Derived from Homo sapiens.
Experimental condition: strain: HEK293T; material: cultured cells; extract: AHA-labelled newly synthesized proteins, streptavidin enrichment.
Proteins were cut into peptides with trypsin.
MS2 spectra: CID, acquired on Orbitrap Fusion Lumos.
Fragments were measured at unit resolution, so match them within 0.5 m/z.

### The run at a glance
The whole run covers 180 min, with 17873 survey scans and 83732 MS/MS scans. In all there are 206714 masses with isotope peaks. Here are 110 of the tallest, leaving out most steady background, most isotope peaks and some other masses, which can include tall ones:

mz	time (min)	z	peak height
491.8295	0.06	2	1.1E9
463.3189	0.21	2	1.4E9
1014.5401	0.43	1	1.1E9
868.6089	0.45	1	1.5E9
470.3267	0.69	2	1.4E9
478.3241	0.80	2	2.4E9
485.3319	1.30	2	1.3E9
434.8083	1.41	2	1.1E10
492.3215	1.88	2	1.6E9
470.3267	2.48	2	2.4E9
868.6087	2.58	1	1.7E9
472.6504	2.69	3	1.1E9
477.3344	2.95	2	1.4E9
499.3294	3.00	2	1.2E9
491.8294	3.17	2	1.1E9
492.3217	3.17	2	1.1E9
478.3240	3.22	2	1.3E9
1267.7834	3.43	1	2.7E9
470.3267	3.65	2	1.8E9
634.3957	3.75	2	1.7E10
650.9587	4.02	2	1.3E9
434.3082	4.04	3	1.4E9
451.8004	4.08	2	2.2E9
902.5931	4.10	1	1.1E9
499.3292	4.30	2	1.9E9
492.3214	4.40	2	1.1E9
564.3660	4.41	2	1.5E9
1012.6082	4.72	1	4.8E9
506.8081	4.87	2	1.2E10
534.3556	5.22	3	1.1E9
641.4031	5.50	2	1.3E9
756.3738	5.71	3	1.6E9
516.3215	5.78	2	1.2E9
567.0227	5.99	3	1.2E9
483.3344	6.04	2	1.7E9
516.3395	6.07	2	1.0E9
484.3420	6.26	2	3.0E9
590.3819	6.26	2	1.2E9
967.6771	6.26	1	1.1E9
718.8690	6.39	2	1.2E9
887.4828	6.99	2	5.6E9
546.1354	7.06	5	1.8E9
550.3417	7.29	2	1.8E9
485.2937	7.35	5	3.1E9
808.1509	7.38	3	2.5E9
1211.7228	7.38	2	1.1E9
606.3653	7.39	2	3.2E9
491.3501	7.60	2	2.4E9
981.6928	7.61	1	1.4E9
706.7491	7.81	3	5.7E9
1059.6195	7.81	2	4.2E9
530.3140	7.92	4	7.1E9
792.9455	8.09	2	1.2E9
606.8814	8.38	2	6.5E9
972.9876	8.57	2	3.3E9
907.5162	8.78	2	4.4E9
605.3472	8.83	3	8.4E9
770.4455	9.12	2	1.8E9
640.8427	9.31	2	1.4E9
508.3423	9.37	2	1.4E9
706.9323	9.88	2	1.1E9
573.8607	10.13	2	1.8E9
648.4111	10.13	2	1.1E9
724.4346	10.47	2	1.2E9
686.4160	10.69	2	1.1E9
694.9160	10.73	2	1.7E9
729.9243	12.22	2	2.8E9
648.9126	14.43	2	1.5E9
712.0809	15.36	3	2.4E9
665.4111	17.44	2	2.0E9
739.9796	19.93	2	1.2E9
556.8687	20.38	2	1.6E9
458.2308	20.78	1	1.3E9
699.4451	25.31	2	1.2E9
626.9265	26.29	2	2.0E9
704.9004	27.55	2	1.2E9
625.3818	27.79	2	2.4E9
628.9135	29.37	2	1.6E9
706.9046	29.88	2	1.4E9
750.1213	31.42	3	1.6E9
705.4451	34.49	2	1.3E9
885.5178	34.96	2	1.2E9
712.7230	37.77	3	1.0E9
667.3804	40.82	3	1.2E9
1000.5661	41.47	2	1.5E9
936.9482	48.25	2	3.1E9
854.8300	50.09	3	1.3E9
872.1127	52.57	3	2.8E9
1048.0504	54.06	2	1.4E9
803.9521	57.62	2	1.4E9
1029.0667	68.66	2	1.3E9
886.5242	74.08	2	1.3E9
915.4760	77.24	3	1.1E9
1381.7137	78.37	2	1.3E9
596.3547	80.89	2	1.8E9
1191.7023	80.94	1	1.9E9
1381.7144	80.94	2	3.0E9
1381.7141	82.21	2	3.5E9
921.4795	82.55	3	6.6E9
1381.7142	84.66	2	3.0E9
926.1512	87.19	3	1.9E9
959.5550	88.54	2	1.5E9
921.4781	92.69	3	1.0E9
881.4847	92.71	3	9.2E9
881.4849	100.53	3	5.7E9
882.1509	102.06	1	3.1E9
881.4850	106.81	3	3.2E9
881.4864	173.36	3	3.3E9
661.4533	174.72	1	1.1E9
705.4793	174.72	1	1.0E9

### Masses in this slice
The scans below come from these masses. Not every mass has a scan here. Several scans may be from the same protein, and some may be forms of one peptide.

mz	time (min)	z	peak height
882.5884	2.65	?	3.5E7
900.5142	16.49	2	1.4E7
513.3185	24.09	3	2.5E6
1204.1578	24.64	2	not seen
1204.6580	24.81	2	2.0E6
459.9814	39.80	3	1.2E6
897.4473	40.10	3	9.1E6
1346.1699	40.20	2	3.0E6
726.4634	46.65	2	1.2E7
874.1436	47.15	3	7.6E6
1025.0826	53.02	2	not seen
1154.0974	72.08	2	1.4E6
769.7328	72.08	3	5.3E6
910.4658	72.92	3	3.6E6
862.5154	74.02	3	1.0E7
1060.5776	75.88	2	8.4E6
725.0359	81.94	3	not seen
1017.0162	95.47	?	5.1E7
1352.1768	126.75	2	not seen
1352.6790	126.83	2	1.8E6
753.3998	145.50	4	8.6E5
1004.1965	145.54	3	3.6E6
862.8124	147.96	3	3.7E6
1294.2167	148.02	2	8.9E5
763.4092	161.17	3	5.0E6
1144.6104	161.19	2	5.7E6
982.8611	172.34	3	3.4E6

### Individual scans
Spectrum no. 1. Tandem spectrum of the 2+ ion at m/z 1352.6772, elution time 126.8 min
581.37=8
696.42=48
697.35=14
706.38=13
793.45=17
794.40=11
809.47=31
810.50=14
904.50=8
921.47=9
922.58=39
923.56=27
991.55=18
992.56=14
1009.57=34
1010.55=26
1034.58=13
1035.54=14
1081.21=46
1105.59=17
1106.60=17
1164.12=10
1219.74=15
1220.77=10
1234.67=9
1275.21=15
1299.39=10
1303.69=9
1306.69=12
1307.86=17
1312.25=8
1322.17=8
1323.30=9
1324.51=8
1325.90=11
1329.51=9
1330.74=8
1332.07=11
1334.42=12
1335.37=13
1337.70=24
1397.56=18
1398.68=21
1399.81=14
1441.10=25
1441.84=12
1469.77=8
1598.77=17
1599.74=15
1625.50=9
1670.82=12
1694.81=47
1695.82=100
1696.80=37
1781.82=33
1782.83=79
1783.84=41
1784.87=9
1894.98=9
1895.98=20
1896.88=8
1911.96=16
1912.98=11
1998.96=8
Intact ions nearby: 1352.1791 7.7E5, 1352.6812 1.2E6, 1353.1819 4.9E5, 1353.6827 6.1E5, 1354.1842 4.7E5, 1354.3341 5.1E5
Annotated peaks: 706.38 -> y6, 793.45 -> y7 +S, 921.47 -> y8 +Q, 1034.58 -> y9 +L, 1105.59 -> y10 +A, 1234.67 -> y11 +E, 1397.56 -> y12 +Y, 1694.81 -> y15 +PAE, 1781.82 -> y16 +S, 1894.98 -> y17 +L, 581.37 -> b2 +(tmtpro)-FE, 696.42 -> b3 +D, 809.47 -> b4 +L, 922.58 -> b5 +L, 1009.57 -> b6 +S, 1106.60 -> b7 +P, 1306.69 -> b9 +AE, 1469.77 -> b10 +Y, 1598.77 -> b11 +E, 1782.83 -> b13 +AL, 904.50 -> b5-H2O, 991.55 -> b6-H2O, 697.35 -> b3 isotope, 794.40 -> y7 isotope, 810.50 -> b4 isotope, 923.56 -> b5 isotope, 992.56 -> b6-H2O isotope, 1010.55 -> b6 isotope, 1599.74 -> b11 isotope, 1783.84 -> b13 isotope
Proposed peptide: (tmtpro)-FEDLLSPAEYEALQSPSEAFR as its M+1 isotope, 0.99
Source protein: DNA-directed RNA polymerase I subunit RPA49 (POLR1E, Q9GZS1)

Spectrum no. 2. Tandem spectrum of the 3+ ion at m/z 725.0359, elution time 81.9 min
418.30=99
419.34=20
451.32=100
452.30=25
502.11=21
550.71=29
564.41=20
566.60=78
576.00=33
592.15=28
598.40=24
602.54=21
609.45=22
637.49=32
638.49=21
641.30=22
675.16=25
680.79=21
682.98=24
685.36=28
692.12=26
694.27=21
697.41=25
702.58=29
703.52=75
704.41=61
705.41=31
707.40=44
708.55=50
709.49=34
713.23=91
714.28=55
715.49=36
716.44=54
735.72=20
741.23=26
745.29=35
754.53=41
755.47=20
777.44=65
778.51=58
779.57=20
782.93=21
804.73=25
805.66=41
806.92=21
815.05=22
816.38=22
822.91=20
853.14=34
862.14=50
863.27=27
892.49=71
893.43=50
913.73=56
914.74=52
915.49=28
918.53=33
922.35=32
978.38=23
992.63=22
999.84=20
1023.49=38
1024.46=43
Annotated peaks: 451.32 -> y3 +LYR, 609.45 -> y5 +SA, 777.44 -> y7 +PA, 892.49 -> y8 +D, 1023.49 -> y9 +M, 418.30 -> b1 +(tmtpro)-I, 602.54 -> b3 +PS, 703.52 -> b4 +T, 915.49 -> b6 +PD, 641.30 -> b9++ +SFM, 999.84 -> b16++, 419.34 -> b1 isotope, 452.30 -> y3 isotope, 893.43 -> y8 isotope
Proposed peptide: (tmtpro)-IPSTPDSFMDPASALYR as its M+1 isotope, 0.99
Source protein: Proteasome subunit beta type-4 (PSMB4, P28070)

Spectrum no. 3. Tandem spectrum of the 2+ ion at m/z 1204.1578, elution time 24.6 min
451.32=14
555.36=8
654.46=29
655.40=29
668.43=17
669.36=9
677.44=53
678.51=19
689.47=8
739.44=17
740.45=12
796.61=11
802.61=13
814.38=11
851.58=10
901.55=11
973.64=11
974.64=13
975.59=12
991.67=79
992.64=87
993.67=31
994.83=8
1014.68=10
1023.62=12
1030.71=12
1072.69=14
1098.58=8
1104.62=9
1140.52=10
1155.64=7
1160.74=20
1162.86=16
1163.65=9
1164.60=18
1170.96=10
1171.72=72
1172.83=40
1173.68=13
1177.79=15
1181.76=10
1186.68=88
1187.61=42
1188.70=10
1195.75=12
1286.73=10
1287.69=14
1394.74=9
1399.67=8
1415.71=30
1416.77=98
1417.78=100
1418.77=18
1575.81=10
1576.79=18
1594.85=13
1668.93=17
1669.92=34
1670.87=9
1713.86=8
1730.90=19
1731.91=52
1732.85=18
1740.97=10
Annotated peaks: 451.32 -> y1 +K(tmtpro), 677.44 -> y3 +PE, 814.38 -> y4 +H, 1014.68 -> y6 +SL, 1286.73 -> y9 +NSA, 1399.67 -> y10 +I, 1668.93 -> y13 +PAT, 668.43 -> b3 +(tmtpro)-SFE, 739.44 -> b4 +A, 1730.90 -> b14, 1155.64 -> y8-NH3, 1575.81 -> b13-H2O, 1576.79 -> b13-NH3, 1713.86 -> b14-NH3, 669.36 -> b3 isotope, 678.51 -> y3 isotope
Proposed peptide: (tmtpro)-SFEAPATINSASLHPEK(tmtpro), 0.90
Source protein: Serine-threonine kinase receptor-associated protein (STRAP, Q9Y3F4)

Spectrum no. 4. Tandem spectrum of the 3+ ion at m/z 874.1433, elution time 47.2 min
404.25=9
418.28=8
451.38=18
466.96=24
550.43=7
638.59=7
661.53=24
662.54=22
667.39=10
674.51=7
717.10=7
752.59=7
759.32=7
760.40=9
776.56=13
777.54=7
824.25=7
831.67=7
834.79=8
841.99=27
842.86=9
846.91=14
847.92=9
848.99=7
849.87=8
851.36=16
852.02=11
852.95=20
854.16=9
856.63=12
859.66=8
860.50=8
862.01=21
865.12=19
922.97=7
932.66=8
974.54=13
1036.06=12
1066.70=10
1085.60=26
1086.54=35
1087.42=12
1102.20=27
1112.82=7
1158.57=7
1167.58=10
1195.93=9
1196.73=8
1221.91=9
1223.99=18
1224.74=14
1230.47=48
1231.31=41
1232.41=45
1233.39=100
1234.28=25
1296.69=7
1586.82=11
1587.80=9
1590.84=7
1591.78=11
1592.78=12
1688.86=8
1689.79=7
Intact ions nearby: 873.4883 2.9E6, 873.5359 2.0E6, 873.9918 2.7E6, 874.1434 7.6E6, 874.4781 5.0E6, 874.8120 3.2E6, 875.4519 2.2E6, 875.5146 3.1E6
Annotated peaks: 451.38 -> y1 +K(tmtpro), 550.43 -> y2 +V, 776.56 -> y4 +PE, 932.66 -> y5 +R, 466.96 -> y5++, 638.59 -> y8++ +VED, 831.67 -> y11++ +EQE, 1066.70 -> y15++, 1102.20 -> y16++ +A, 418.28 -> b1 +(tmtpro)-L, 674.51 -> b4 +AGQ, 1688.86 -> b12, 922.97 -> b13++ +R, 1036.06 -> b15++ +PE, 1085.60 -> b16++ +V, 759.32 -> y4-NH3, 1158.57 -> y7-H2O, 777.54 -> y4 isotope, 1689.79 -> b12 isotope
Proposed peptide: (tmtpro)-LAGQWVEQEVEDRPEVK(tmtpro), 0.99
Source protein: Box C/D snoRNA protein 1 (ZNHIT6, Q9NWK9)

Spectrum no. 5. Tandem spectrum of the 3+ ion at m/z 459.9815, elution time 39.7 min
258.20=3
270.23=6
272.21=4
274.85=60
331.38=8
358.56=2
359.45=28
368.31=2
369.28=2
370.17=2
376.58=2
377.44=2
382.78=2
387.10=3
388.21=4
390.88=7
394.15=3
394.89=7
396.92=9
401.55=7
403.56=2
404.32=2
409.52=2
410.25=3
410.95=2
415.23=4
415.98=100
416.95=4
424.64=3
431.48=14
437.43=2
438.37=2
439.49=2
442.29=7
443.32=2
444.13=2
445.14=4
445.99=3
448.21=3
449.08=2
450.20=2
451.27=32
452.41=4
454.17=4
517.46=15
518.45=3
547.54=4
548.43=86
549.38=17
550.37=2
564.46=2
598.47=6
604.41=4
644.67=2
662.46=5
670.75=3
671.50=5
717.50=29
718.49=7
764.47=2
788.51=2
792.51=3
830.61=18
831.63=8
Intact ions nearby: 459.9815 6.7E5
Annotated peaks: 451.27 -> y1 +K(tmtpro), 548.43 -> y2 +P, 274.85 -> y2++, 331.38 -> y3++ +L, 431.48 -> y5++ +SL, 404.32 -> b1 +(tmtpro)-V, 517.46 -> b2 +I, 604.41 -> b3 +S, 717.50 -> b4 +L, 359.45 -> b4++, 830.61 -> b5 +L, 415.98 -> b5++, 452.41 -> y1 isotope, 518.45 -> b2 isotope, 549.38 -> y2 isotope, 718.49 -> b4 isotope, 831.63 -> b5 isotope
Proposed peptide: (tmtpro)-VISLLPK(tmtpro), 0.75 or (tmtpro)-VVTIIPK(tmtpro), 0.25
The fragments do not clearly separate these candidates.
Source protein: Phosphatidylethanolamine-binding protein 4 (PEBP4, Q96S96), if the peptide is right

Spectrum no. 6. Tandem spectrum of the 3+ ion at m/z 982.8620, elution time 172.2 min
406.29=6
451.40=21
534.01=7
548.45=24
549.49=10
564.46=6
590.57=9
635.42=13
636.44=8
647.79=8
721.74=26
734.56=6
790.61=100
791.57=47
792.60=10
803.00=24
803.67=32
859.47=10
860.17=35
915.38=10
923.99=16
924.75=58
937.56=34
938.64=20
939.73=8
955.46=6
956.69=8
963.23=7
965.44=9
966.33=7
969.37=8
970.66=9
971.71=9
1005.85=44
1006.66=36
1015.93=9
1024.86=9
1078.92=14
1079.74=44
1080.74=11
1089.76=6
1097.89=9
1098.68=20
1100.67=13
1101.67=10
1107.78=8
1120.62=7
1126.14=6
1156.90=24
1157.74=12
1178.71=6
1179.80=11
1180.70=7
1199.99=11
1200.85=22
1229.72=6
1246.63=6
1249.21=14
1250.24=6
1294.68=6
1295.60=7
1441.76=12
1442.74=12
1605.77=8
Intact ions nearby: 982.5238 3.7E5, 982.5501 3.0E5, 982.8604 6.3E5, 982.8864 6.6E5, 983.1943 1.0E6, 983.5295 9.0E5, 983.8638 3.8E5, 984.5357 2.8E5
Annotated peaks: 451.40 -> y1 +K(tmtpro), 564.46 -> y2 +L, 790.61 -> y4 +PE, 937.56 -> y5 +F, 1100.67 -> y6 +Y, 1229.72 -> y7 +E, 534.01 -> b7++, 1179.80 -> b8 +L, 1294.68 -> b9 +D, 647.79 -> b9++, 1441.76 -> b10 +F, 721.74 -> b10++, 803.00 -> b11++ +Y, 859.47 -> b12++ +L, 923.99 -> b13++ +E, 1005.85 -> b14++ +Y, 1078.92 -> b15++ +F, 1120.62 -> y15-H2O++, 590.57 -> b8++ or a3, 791.57 -> y4 isotope, 938.64 -> y5 isotope, 1101.67 -> y6 isotope, 1180.70 -> b8 isotope, 1442.74 -> b10 isotope
Proposed peptide: (tmtpro)-SILADDFLDFYLEYFPELK(tmtpro), 0.99
Source protein: Aminopeptidase B (RNPEP, Q9H4A4)

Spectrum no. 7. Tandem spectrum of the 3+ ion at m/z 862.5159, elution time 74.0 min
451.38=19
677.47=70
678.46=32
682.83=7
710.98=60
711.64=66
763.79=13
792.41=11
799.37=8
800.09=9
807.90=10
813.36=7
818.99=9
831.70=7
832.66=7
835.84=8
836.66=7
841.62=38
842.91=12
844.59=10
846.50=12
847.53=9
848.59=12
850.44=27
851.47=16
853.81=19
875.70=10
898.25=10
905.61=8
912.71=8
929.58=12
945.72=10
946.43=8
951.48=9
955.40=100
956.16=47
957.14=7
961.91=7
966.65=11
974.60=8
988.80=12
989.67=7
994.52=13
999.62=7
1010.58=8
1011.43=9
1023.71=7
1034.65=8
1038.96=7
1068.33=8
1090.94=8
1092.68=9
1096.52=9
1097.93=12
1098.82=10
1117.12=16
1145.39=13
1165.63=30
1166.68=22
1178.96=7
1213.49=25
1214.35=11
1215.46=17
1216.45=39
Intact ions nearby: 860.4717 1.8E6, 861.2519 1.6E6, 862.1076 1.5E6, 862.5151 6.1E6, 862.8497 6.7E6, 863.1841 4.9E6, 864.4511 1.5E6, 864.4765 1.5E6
Annotated peaks: 451.38 -> y1 +K(tmtpro), 677.47 -> y3 +PE, 792.41 -> y4 +D, 905.61 -> y5 +I, 1165.63 -> y7 +PY, 799.37 -> y8++ +K(tmtpro), 912.71 -> y10++ +IL, 1090.94 -> y13++ +INE, 875.70 -> b5, 988.80 -> b6 +L, 710.98 -> b7++ +K(tmtpro), 955.40 -> b11++, 1068.33 -> b13++ +PE, 678.46 -> y3 isotope, 989.67 -> b6 isotope, 1166.68 -> y7 isotope
Proposed peptide: (tmtpro)-TINEILK(tmtpro)PYIDPEK(tmtpro), 0.99
Source protein: Box C/D snoRNA protein 1 (ZNHIT6, Q9NWK9)

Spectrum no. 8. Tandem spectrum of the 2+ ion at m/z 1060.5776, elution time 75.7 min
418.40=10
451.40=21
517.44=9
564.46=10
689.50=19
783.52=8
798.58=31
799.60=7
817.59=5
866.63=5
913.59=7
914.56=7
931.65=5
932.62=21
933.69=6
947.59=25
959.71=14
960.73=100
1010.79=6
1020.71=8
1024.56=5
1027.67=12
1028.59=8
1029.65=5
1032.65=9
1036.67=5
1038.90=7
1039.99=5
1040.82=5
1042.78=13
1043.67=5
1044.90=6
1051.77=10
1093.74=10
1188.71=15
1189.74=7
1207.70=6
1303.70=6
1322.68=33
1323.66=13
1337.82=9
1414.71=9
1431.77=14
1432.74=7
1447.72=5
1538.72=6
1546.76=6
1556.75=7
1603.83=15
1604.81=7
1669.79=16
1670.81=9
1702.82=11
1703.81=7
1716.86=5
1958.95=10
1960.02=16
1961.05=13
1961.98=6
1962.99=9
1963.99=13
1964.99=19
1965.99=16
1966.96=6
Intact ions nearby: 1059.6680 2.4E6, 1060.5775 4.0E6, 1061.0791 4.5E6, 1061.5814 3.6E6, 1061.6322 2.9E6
Annotated peaks: 451.40 -> y1 +K(tmtpro), 564.46 -> y2 +L, 798.58 -> y4 +SF, 913.59 -> y5 +D, 1188.71 -> y7 +QF, 1303.70 -> y8 +D, 1431.77 -> y9 +Q, 1546.76 -> y10 +D, 1603.83 -> y11 +G, 1702.82 -> y12 +V, 418.40 -> b1 +(tmtpro)-L, 517.44 -> b2 +V, 689.50 -> b4 +GD, 817.59 -> b5 +Q, 932.62 -> b6 +D, 1207.70 -> b8 +QF, 1322.68 -> b9 +D, 1556.75 -> b11 +SF, 1669.79 -> b12 +L, 1414.71 -> y9-NH3, 1538.72 -> b11-H2O, 1032.65 -> a7, 1051.77 -> parent-H2O++, 933.69 -> b6 isotope, 1323.66 -> b9 isotope, 1432.74 -> y9 isotope, 1604.81 -> y11 isotope, 1670.81 -> b12 isotope, 1703.81 -> y12 isotope
Proposed peptide: (tmtpro)-LVGDQDQFDSFLK(tmtpro), 0.99
Source protein: Aminopeptidase B (RNPEP, Q9H4A4)

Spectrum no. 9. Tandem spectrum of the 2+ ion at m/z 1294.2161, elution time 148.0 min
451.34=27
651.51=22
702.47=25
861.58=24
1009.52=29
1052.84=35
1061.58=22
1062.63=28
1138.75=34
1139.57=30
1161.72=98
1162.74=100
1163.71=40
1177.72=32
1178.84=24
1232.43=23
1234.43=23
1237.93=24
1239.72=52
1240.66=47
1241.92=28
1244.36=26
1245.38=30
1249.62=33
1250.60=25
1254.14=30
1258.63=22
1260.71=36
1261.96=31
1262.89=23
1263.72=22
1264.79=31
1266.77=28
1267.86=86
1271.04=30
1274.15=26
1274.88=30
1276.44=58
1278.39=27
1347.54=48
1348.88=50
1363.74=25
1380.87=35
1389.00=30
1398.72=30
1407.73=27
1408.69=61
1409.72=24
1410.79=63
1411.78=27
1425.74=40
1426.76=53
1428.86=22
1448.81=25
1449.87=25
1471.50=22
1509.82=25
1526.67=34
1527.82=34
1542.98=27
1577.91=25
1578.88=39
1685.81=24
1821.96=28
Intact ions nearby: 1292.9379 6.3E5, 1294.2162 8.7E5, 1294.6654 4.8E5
Annotated peaks: 451.34 -> y1 +K(tmtpro), 651.51 -> y3 +LS, 1161.72 -> y7, 1448.81 -> y9 +TW, 1577.91 -> y10 +E, 1009.52 -> b7, 1138.75 -> b8 +E, 1239.72 -> b9 +T, 1425.74 -> b10 +W, 861.58 -> y5-NH3, 1407.73 -> b10-H2O, 1408.69 -> b10-NH3, 1139.57 -> b8 isotope, 1240.66 -> b9 isotope, 1409.72 -> b10-NH3 isotope, 1449.87 -> y9 isotope
Proposed peptide: (tmtpro)-NSLFGSVETWPWQVLSK(tmtpro) as its M+1 isotope, 0.85
Source protein: Heme-binding protein 1 (HEBP1, Q9NRV9)

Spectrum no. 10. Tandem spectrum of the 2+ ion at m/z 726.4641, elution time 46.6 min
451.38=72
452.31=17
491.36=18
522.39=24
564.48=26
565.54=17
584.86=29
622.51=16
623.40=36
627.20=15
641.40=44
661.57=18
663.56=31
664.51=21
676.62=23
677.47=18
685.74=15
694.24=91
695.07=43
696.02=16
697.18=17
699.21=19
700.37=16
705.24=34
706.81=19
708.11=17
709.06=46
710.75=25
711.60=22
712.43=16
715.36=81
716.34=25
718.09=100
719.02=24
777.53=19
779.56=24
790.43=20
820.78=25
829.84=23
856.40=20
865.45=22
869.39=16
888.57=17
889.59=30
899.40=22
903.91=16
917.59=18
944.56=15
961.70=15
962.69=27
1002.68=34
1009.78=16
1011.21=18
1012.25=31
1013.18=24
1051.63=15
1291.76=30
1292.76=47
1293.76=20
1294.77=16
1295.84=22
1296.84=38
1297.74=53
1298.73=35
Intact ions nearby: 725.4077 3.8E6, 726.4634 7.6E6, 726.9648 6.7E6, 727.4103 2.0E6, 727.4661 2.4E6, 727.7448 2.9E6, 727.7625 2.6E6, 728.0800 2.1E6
Annotated peaks: 451.38 -> y1 +K(tmtpro), 564.48 -> y2 +L, 663.56 -> y3 +V, 961.70 -> y6 +GQI, 491.36 -> b1 +(tmtpro)-W, 676.62 -> b3 +GQ, 888.57 -> b5 +IV, 452.31 -> y1 isotope
Proposed peptide: (tmtpro)-WGQIVLK(tmtpro), 0.90
Source protein: Aminopeptidase B (RNPEP, Q9H4A4)

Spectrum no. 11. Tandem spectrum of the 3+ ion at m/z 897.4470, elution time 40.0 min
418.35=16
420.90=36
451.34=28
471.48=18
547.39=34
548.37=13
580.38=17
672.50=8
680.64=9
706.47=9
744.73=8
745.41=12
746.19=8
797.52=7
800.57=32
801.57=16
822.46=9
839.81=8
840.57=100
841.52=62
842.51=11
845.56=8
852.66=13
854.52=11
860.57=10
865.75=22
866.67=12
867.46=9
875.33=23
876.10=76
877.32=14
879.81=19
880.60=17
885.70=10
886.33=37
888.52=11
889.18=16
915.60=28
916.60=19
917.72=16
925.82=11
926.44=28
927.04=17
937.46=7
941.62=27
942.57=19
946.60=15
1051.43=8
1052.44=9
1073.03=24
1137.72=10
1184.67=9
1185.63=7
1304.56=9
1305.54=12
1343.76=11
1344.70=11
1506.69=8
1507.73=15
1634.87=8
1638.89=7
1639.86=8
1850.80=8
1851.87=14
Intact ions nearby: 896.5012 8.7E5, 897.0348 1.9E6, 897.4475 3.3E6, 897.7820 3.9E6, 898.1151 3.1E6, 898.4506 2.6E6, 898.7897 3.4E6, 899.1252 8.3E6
Annotated peaks: 451.34 -> y1 +K(tmtpro), 580.38 -> y2 +E, 840.57 -> y4 +PY, 420.90 -> y4++, 941.62 -> y5 +T, 471.48 -> y5++, 1184.67 -> y7 +NE, 839.81 -> y11++, 888.52 -> y12++ +P, 418.35 -> b1 +(tmtpro)-I, 547.39 -> b2 +E, 800.57 -> b5 +PGV, 915.60 -> b6 +D, 1343.76 -> b10, 672.50 -> b10++, 1506.69 -> b11 +Y, 875.33 -> b13++ +NE, 1850.80 -> b14 +T, 822.46 -> y4-H2O, 548.37 -> b2 isotope, 801.57 -> b5 isotope, 841.52 -> y4 isotope, 916.60 -> b6 isotope, 942.57 -> y5 isotope, 1185.63 -> y7 isotope, 1344.70 -> b10 isotope
Proposed peptide: (tmtpro)-IEPGVDPDDTYNETPYEK(tmtpro), 0.99
Source protein: Aminopeptidase B (RNPEP, Q9H4A4)

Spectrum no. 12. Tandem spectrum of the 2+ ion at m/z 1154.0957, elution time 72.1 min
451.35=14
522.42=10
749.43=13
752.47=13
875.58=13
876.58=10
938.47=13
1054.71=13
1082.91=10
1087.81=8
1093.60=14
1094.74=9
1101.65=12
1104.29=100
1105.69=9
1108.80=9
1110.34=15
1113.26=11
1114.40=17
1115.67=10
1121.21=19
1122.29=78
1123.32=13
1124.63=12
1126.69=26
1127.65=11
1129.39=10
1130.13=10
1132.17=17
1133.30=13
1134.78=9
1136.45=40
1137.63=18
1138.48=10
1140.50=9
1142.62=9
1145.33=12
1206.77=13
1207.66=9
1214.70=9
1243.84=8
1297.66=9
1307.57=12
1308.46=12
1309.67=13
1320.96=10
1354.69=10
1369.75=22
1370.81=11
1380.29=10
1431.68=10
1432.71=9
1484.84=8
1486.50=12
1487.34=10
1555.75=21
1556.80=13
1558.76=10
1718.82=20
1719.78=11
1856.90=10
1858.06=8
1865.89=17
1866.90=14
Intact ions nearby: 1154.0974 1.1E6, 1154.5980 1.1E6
Annotated peaks: 451.35 -> y3 +YLR, 749.43 -> y6 +GIQ, 1093.60 -> y9 +TNE, 1206.77 -> y10 +L, 1369.75 -> y11 +Y, 1555.75 -> y12 +W, 1718.82 -> y13 +Y, 1865.89 -> y14 +F, 752.47 -> b3 +(tmtpro)-HFY, 938.47 -> b4 +W, 1101.65 -> b5 +Y, 1214.70 -> b6 +L, 1558.76 -> b9 +TNE, 1856.90 -> b12 +GIQ, 1297.66 -> b7-H2O, 1145.33 -> parent-H2O++, 1094.74 -> y9 isotope, 1207.66 -> y10 isotope, 1370.81 -> y11 isotope, 1556.80 -> y12 isotope, 1719.78 -> y13 isotope, 1858.06 -> b12 isotope, 1866.90 -> y14 isotope
Proposed peptide: (tmtpro)-HFYWYLTNEGIQYLR, 0.99
Source protein: Small ribosomal subunit protein eS10 (RPS10, P46783)

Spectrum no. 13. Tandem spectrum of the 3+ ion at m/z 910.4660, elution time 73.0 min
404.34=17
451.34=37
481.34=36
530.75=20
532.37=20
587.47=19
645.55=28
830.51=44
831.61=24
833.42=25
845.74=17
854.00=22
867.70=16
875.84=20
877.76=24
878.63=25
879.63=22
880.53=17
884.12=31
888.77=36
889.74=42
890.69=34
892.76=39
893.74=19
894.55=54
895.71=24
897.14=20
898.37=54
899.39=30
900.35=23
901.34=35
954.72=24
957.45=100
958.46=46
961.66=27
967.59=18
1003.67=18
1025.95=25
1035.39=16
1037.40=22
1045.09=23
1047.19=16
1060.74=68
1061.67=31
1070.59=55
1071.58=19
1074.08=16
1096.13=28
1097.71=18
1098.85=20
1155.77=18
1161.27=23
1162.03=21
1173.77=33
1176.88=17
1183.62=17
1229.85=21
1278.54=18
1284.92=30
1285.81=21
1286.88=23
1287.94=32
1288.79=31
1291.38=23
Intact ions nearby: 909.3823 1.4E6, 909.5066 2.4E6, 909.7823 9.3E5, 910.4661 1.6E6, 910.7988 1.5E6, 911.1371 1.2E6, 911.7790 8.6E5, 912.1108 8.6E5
Annotated peaks: 957.45 -> y9, 1070.59 -> y10 +L, 1183.62 -> y11 +L, 532.37 -> b2 +(tmtpro)-QV, 645.55 -> b3 +L, 961.66 -> b6 +GQM, 1060.74 -> b7 +V, 1173.77 -> b8 +I, 1229.85 -> b20++, 1278.54 -> b21++ +P, 1155.77 -> b8-H2O, 481.34 -> y13+++ or b6++, 830.51 -> b12++ or b5, 958.46 -> y9 isotope, 1061.67 -> b7 isotope, 1071.58 -> y10 isotope
Proposed peptide: (tmtpro)-QVLGQMVIDEELLGD(-h2o)GHSYSPR, 0.55 or (tmtpro)-QVLGQMVIDEELLGDGHS(-h2o)YSPR, 0.10 or (tmtpro)-QVLGQMVIDEELLGDGHSYS(-h2o)PR, 0.10
The fragments leave the site open.
Source protein: Proteasome subunit beta type-4 (PSMB4, P28070), if the peptide is right

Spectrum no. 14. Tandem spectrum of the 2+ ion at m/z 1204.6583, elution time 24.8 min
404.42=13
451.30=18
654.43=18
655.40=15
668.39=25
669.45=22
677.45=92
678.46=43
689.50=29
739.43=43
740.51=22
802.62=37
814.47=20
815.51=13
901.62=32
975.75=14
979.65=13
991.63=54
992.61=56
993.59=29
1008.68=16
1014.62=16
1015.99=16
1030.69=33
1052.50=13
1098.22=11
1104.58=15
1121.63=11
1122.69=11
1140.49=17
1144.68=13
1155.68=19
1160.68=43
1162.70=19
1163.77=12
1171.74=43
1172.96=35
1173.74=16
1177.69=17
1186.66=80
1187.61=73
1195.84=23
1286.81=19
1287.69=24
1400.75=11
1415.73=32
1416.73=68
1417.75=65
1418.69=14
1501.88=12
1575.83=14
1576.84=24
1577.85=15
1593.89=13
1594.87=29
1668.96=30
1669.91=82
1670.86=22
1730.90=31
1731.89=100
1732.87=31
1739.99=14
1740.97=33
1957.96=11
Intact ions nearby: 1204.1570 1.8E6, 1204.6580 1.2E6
Compared with scan 3, this peptide measures about 1.00 Da heavier. Shared peaks include that scan's b3, b4, y1, y3, y4 and y6.
Annotated peaks: 451.30 -> y1 +K(tmtpro), 677.45 -> y3 +PE, 814.47 -> y4 +H, 1014.62 -> y6 +SL, 1287.69 -> y9 +N(deam)SA, 1400.75 -> y10 +I, 1501.88 -> y11 +T, 1669.91 -> y13 +PA, 1740.97 -> y14 +A, 668.39 -> b3 +(tmtpro)-SFE, 739.43 -> b4 +A, 1008.68 -> b7 +PAT, 1121.63 -> b8 +I, 1594.87 -> b13, 1731.89 -> b14 +H, 1957.96 -> b16 +PE, 979.65 -> b16++, 1155.68 -> y8-NH3, 1576.84 -> b13-H2O, 1195.84 -> parent-H2O++, 678.46 -> y3 isotope, 740.51 -> b4 isotope, 815.51 -> y4 isotope, 1670.86 -> y13 isotope, 1732.87 -> b14 isotope
Proposed peptide: (tmtpro)-SFEAPATIN(deam)SASLHPEK(tmtpro), 0.85
Source protein: Serine-threonine kinase receptor-associated protein (STRAP, Q9Y3F4)

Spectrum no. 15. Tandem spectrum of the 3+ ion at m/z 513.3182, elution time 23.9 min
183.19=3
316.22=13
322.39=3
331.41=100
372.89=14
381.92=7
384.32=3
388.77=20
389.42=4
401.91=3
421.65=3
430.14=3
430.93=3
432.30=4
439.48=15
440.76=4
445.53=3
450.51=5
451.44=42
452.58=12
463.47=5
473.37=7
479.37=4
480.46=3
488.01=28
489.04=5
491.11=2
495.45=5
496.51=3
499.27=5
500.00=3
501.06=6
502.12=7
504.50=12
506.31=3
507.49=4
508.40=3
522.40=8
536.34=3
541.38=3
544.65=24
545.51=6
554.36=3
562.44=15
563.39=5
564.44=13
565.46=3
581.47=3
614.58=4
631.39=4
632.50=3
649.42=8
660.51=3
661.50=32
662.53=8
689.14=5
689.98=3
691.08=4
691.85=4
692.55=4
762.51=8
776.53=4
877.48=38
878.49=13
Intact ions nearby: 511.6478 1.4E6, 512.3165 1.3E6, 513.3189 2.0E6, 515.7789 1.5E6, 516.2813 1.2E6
Annotated peaks: 451.44 -> y1 +K(tmtpro), 564.44 -> y2 +I, 661.50 -> y3 +P, 331.41 -> y3++, 776.53 -> y4 +D, 388.77 -> y4++, 463.47 -> b2 +(tmtpro)-SA, 562.44 -> b3 +V, 649.42 -> b4 +S, 762.51 -> b5 +L, 877.48 -> b6 +D, 439.48 -> b6++, 488.01 -> b7++ +P, 544.65 -> b8++ +I, 631.39 -> b4-H2O, 316.22 -> b4-H2O++, 372.89 -> b5-H2O++, 452.58 -> y1 isotope, 563.39 -> b3 isotope, 565.46 -> y2 isotope, 662.53 -> y3 isotope, 878.49 -> b6 isotope
Proposed peptide: (tmtpro)-SAVSLDPIK(tmtpro), 0.99
Source protein: Serine-threonine kinase receptor-associated protein (STRAP, Q9Y3F4)

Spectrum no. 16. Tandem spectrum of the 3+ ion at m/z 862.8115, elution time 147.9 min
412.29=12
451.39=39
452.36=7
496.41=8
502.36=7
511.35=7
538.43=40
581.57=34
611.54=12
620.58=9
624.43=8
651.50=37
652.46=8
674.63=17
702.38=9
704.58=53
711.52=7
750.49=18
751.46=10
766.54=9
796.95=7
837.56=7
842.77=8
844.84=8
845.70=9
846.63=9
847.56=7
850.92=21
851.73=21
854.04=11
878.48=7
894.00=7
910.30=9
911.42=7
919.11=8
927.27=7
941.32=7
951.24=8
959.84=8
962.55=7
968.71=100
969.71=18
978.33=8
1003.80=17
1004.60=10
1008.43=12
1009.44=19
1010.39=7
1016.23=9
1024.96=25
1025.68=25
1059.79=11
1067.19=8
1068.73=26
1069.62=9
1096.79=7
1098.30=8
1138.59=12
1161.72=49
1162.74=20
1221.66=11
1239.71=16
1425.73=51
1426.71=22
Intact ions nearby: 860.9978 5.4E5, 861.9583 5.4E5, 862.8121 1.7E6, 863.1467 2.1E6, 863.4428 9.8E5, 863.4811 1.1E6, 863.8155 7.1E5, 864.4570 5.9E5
Annotated peaks: 451.39 -> y1 +K(tmtpro), 538.43 -> y2 +S, 651.50 -> y3 +L, 750.49 -> y4 +V, 878.48 -> y5 +Q, 1161.72 -> y7 +PW, 581.57 -> y7++, 674.63 -> y8++ +W, 766.54 -> b4, 412.29 -> b5++ +G, 1009.44 -> b7 +SV, 1138.59 -> b8 +E, 1239.71 -> b9 +T, 620.58 -> b9++, 1425.73 -> b10 +W, 919.11 -> b13++ +PWQ, 968.71 -> b14++ +V, 1024.96 -> b15++ +L, 1068.73 -> b16++ +S, 1221.66 -> b9-H2O, 611.54 -> b9-H2O++, 704.58 -> b10-H2O++, 1016.23 -> b15-H2O++, 1059.79 -> b16-H2O++, 452.36 -> y1 isotope, 652.46 -> y3 isotope, 751.46 -> y4 isotope, 1010.39 -> b7 isotope, 1162.74 -> y7 isotope, 1426.71 -> b10 isotope
Proposed peptide: (tmtpro)-NSLFGSVETWPWQVLSK(tmtpro), 0.99
Source protein: Heme-binding protein 1 (HEBP1, Q9NRV9)

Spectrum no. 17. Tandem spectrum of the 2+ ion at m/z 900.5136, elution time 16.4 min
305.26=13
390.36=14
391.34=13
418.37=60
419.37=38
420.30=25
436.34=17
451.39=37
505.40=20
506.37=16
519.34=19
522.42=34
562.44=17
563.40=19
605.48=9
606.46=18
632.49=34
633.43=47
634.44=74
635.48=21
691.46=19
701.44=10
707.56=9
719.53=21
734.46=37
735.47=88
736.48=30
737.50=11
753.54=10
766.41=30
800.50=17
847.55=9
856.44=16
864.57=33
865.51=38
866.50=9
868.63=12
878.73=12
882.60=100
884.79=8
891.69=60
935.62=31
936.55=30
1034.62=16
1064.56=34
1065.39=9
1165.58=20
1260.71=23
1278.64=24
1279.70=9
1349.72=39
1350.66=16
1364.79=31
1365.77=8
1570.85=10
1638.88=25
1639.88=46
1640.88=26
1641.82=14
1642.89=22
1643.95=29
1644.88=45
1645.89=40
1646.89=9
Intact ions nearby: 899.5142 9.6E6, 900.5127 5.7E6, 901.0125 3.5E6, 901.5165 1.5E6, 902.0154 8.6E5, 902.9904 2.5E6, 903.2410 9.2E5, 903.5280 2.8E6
Annotated peaks: 451.39 -> y1 +K(tmtpro), 522.42 -> y2 +A, 635.48 -> y3 +L, 864.57 -> y5 +QT, 935.62 -> y6 +A, 1034.62 -> y7 +V, 1364.79 -> y11, 436.34 -> b1 +(tmtpro)-M, 766.41 -> b5, 865.51 -> b6 +V, 1064.56 -> b8 +AQ, 1165.58 -> b9 +T, 1278.64 -> b10 +L, 1349.72 -> b11 +A, 505.40 -> y2-NH3, 719.53 -> y4-NH3, 1260.71 -> b10-H2O, 847.55 -> y5-NH3 or b6-H2O, 891.69 -> parent-H2O++, 866.50 -> b6 isotope, 1065.39 -> b8 isotope, 1279.70 -> b10 isotope, 1350.66 -> b11 isotope, 1365.77 -> y11 isotope
Proposed peptide: (tmtpro)-MGGSEVAQTLAK(tmtpro), 0.99
Source protein: Aminopeptidase B (RNPEP, Q9H4A4)

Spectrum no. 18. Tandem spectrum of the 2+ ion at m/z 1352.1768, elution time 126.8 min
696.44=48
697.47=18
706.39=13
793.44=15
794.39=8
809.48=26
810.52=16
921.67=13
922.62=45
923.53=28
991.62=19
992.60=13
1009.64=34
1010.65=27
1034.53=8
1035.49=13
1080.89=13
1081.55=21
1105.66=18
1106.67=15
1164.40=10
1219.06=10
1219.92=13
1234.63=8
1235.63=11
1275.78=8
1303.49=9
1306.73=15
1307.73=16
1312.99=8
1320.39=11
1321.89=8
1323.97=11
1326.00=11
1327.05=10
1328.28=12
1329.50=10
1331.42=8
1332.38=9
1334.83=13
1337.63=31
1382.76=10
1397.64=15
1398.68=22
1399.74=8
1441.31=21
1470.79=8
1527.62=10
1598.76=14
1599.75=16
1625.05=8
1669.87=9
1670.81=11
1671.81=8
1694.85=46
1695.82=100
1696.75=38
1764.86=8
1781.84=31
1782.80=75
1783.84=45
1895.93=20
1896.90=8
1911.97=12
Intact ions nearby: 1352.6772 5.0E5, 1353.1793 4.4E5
Annotated peaks: 706.39 -> y6, 793.44 -> y7 +S, 1034.53 -> y9 +LQ, 1105.66 -> y10 +A, 1234.63 -> y11 +E, 1397.64 -> y12 +Y, 1694.85 -> y15 +PAE, 1781.84 -> y16 +S, 696.44 -> b3 +(tmtpro)-FED, 809.48 -> b4 +L, 922.62 -> b5 +L, 1009.64 -> b6 +S, 1106.67 -> b7 +P, 1306.73 -> b9 +AE, 1598.76 -> b11 +YE, 1669.87 -> b12 +A, 1782.80 -> b13 +L, 991.62 -> b6-H2O, 1764.86 -> y16-NH3 or b13-H2O, 697.47 -> b3 isotope, 794.39 -> y7 isotope, 810.52 -> b4 isotope, 923.53 -> b5 isotope, 992.60 -> b6-H2O isotope, 1010.65 -> b6 isotope, 1599.75 -> b11 isotope, 1670.81 -> b12 isotope, 1783.84 -> b13 isotope
Proposed peptide: (tmtpro)-FEDLLSPAEYEALQSPSEAFR, 0.99
Source protein: DNA-directed RNA polymerase I subunit RPA49 (POLR1E, Q9GZS1)

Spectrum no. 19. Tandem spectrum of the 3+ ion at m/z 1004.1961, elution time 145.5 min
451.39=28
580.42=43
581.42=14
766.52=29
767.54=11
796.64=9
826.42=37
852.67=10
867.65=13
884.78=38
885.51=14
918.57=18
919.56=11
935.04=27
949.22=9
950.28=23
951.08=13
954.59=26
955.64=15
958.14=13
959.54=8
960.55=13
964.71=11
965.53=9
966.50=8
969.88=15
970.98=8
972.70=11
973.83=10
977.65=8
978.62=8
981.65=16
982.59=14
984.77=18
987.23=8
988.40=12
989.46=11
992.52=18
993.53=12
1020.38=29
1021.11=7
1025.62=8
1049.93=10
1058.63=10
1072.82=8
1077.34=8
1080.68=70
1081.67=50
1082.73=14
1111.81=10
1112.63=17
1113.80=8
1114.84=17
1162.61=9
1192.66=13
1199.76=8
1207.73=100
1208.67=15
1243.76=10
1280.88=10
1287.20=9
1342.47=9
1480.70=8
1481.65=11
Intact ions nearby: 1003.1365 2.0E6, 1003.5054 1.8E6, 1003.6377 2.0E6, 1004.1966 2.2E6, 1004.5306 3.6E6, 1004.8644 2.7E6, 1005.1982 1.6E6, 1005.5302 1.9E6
Annotated peaks: 451.39 -> y1 +K(tmtpro), 580.42 -> y2 +E, 766.52 -> y3 +W, 867.65 -> y4 +T, 954.59 -> y5 +S, 1025.62 -> y6 +A, 1112.63 -> y7 +S, 1243.76 -> y8 +M, 852.67 -> b5, 981.65 -> b6 +E, 1080.68 -> b7 +V, 884.78 -> b14++, 950.28 -> b15++ +M, 1072.82 -> b18++ +SAS, 1280.88 -> b21++ +TWE, 984.77 -> b16-H2O++, 581.42 -> y2 isotope, 767.54 -> y3 isotope, 955.64 -> y5 isotope, 1081.67 -> b7 isotope, 1113.80 -> y7 isotope
Proposed peptide: (tmtpro)-YSALIEVPDGFTAVMSASTWEK(tmtpro), 0.99
Source protein: Aminopeptidase B (RNPEP, Q9H4A4)

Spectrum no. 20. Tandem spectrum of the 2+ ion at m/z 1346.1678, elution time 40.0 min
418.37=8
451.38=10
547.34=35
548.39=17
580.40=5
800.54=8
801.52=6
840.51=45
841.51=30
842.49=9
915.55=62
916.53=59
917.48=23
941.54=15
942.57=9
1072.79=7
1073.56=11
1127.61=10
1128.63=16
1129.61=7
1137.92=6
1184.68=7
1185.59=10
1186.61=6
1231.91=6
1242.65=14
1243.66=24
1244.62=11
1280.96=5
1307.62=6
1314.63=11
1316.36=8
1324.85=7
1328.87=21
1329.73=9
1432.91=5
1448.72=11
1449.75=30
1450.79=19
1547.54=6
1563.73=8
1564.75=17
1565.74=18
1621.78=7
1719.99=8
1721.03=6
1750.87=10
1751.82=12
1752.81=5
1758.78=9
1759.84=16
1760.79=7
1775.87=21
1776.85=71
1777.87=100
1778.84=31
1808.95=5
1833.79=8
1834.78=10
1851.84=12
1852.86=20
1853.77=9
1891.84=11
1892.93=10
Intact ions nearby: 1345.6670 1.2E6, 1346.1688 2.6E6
Relative to scan 11, this peptide measures about 1.00 Da heavier. The peaks in common include that scan's b1, b2, b5, b6, y1, y2, y4 and y5.
Annotated peaks: 451.38 -> y1 +K(tmtpro), 580.40 -> y2 +E, 840.51 -> y4 +PY, 941.54 -> y5 +T, 1185.59 -> y7 +N(deam)E, 1449.75 -> y9 +TY, 1564.75 -> y10 +D, 1776.85 -> y12 +PD, 1891.84 -> y13 +D, 418.37 -> b1 +(tmtpro)-I, 547.34 -> b2 +E, 800.54 -> b5 +PGV, 915.55 -> b6 +D, 1127.61 -> b8 +PD, 1242.65 -> b9 +D, 1621.78 -> b12 +TYN(deam), 1750.87 -> b13 +E, 1851.84 -> b14 +T, 1758.78 -> y12-H2O, 1759.84 -> y12-NH3, 1128.63 -> y17-H2O++, 1833.79 -> b14-H2O, 1834.78 -> b14-NH3, 548.39 -> b2 isotope, 841.51 -> y4 isotope, 942.57 -> y5 isotope, 1186.61 -> y7 isotope, 1450.79 -> y9 isotope, 1565.74 -> y10 isotope, 1751.82 -> b13 isotope, 1760.79 -> y12-NH3 isotope, 1892.93 -> y13 isotope
Proposed peptide: (tmtpro)-IEPGVDPDDTYN(deam)ETPYEK(tmtpro), 0.90
Source protein: Aminopeptidase B (RNPEP, Q9H4A4)

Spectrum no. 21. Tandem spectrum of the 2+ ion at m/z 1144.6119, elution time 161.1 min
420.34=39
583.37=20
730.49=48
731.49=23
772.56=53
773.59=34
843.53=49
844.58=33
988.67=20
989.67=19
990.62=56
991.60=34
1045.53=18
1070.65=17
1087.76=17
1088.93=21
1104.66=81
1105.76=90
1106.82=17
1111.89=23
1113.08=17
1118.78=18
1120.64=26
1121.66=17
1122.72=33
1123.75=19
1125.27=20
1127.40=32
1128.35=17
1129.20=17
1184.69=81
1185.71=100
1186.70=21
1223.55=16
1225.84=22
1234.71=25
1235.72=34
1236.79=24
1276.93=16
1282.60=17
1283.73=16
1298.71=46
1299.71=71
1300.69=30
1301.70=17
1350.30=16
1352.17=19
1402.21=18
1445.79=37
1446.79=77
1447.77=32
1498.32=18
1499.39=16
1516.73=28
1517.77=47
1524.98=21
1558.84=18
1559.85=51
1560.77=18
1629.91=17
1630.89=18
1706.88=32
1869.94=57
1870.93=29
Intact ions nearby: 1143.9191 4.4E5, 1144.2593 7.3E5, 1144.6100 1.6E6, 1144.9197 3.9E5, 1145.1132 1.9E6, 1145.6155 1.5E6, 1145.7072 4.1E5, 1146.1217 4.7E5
Annotated peaks: 772.56 -> y6, 988.67 -> y8 +TD, 1087.76 -> y9 +V, 1184.69 -> y10 +P, 1298.71 -> y11 +N, 1445.79 -> y12 +F, 1558.84 -> y13 +L, 420.34 -> b1 +(tmtpro)-D, 583.37 -> b2 +Y, 730.49 -> b3 +F, 843.53 -> b4 +L, 990.62 -> b5 +F, 1104.66 -> b6 +N, 1516.73 -> b10, 1629.91 -> b11 +I, 1070.65 -> y9-NH3, 731.49 -> b3 isotope, 773.59 -> y6 isotope, 844.58 -> b4 isotope, 991.60 -> b5 isotope, 1630.89 -> b11 isotope
Proposed peptide: (tmtpro)-DYFLFNPVTDIEEIIR, 0.99
Source protein: Mitochondrial adenyl nucleotide antiporter SLC25A24 (SLC25A24, Q6NUK1)

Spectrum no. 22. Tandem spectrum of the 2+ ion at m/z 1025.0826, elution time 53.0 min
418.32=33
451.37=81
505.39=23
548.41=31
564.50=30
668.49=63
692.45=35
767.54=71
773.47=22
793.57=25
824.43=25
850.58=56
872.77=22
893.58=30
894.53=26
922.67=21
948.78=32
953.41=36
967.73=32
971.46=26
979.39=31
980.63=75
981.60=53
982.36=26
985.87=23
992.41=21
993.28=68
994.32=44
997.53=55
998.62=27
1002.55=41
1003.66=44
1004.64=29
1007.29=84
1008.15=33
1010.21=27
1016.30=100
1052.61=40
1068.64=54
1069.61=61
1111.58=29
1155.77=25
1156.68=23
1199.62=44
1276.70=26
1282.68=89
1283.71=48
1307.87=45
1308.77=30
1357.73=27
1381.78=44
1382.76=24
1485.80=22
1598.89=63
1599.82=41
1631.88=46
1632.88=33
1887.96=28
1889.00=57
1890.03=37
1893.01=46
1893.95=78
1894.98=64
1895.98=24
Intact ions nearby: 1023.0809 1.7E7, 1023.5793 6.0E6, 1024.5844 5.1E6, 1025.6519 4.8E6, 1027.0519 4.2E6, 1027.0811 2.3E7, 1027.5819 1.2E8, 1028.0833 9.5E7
Annotated peaks: 451.37 -> y1 +K(tmtpro), 564.50 -> y2 +L, 692.45 -> y4 +GA, 793.57 -> y5 +T, 850.58 -> y6 +G, 997.53 -> y7 +F, 1111.58 -> y8 +N, 1282.68 -> y10 +GN, 1381.78 -> y11 +V, 1631.88 -> y13 +SY, 418.32 -> b1 +(tmtpro)-L, 505.39 -> b2 +S, 668.49 -> b3 +Y, 767.54 -> b4 +V, 824.43 -> b5 +G, 1052.61 -> b7 +NN, 1199.62 -> b8 +F, 1357.73 -> b10 +GT, 1485.80 -> b12 +GA, 1598.89 -> b13 +L, 1016.30 -> parent-H2O++, 998.62 -> y7 isotope, 1283.71 -> y10 isotope, 1382.76 -> y11 isotope, 1599.82 -> b13 isotope, 1632.88 -> y13 isotope
Proposed peptide: (tmtpro)-LSYVGNNFGTGALK(tmtpro), 0.99
Source protein: DNA-directed RNA polymerase I subunit RPA49 (POLR1E, Q9GZS1)

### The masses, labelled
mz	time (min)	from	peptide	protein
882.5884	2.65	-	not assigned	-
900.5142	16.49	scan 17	(tmtpro)-MGGSEVAQTLAK(tmtpro)	RNPEP
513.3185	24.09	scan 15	(tmtpro)-SAVSLDPIK(tmtpro)	STRAP
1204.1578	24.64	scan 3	(tmtpro)-SFEAPATINSASLHPEK(tmtpro)	STRAP
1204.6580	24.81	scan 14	(tmtpro)-SFEAPATIN(deam)SASLHPEK(tmtpro)	STRAP
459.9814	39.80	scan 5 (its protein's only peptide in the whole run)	(tmtpro)-VISLLPK(tmtpro) (uncertain)	PEBP4, if the peptide is right (rests on one peptide)
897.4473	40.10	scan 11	(tmtpro)-IEPGVDPDDTYNETPYEK(tmtpro)	RNPEP
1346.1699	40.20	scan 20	(tmtpro)-IEPGVDPDDTYN(deam)ETPYEK(tmtpro)	RNPEP
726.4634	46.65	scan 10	(tmtpro)-WGQIVLK(tmtpro)	RNPEP
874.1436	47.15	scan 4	(tmtpro)-LAGQWVEQEVEDRPEVK(tmtpro)	ZNHIT6
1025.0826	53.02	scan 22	(tmtpro)-LSYVGNNFGTGALK(tmtpro)	POLR1E
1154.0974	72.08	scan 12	(tmtpro)-HFYWYLTNEGIQYLR	RPS10
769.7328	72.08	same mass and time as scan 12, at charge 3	(tmtpro)-HFYWYLTNEGIQYLR	RPS10
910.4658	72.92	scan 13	(tmtpro)-QVLGQMVIDEELLGD(-h2o)GHSYSPR (uncertain)	PSMB4, if the peptide is right
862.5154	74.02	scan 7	(tmtpro)-TINEILK(tmtpro)PYIDPEK(tmtpro)	ZNHIT6
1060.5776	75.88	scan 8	(tmtpro)-LVGDQDQFDSFLK(tmtpro)	RNPEP
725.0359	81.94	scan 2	(tmtpro)-IPSTPDSFMDPASALYR as its M+1 isotope	PSMB4
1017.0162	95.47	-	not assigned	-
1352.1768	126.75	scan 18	(tmtpro)-FEDLLSPAEYEALQSPSEAFR	POLR1E
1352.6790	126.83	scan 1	(tmtpro)-FEDLLSPAEYEALQSPSEAFR as its M+1 isotope	POLR1E
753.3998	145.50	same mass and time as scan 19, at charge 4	(tmtpro)-YSALIEVPDGFTAVMSASTWEK(tmtpro)	RNPEP
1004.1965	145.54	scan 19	(tmtpro)-YSALIEVPDGFTAVMSASTWEK(tmtpro)	RNPEP
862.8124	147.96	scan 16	(tmtpro)-NSLFGSVETWPWQVLSK(tmtpro)	HEBP1
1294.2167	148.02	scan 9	(tmtpro)-NSLFGSVETWPWQVLSK(tmtpro) as its M+1 isotope	HEBP1
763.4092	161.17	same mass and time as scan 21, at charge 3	(tmtpro)-DYFLFNPVTDIEEIIR	SLC25A24
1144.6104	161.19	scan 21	(tmtpro)-DYFLFNPVTDIEEIIR	SLC25A24
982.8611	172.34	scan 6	(tmtpro)-SILADDFLDFYLEYFPELK(tmtpro)	RNPEP

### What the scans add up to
- Scans 1, 18 and 22: 2 peptides of DNA-directed RNA polymerase I subunit RPA49 (POLR1E, Q9GZS1). These scans cover residues 67-80 and 216-236 of its 419 residues.
- Scans 3, 14 and 15: 2 peptides of Serine-threonine kinase receptor-associated protein (STRAP, Q9Y3F4). These scans cover residues 210-235 of its 350 residues.
- Scans 4 and 7: 2 peptides of Box C/D snoRNA protein 1 (ZNHIT6, Q9NWK9). These scans cover residues 92-108 and 369-382 of its 470 residues.
- Scans 6, 8, 10, 11, 17, 19 and 20: 6 peptides of Aminopeptidase B (RNPEP, Q9H4A4). These scans cover residues 191-212, 399-416, 427-439, 449-467, 575-581 and 612-623 of its 650 residues.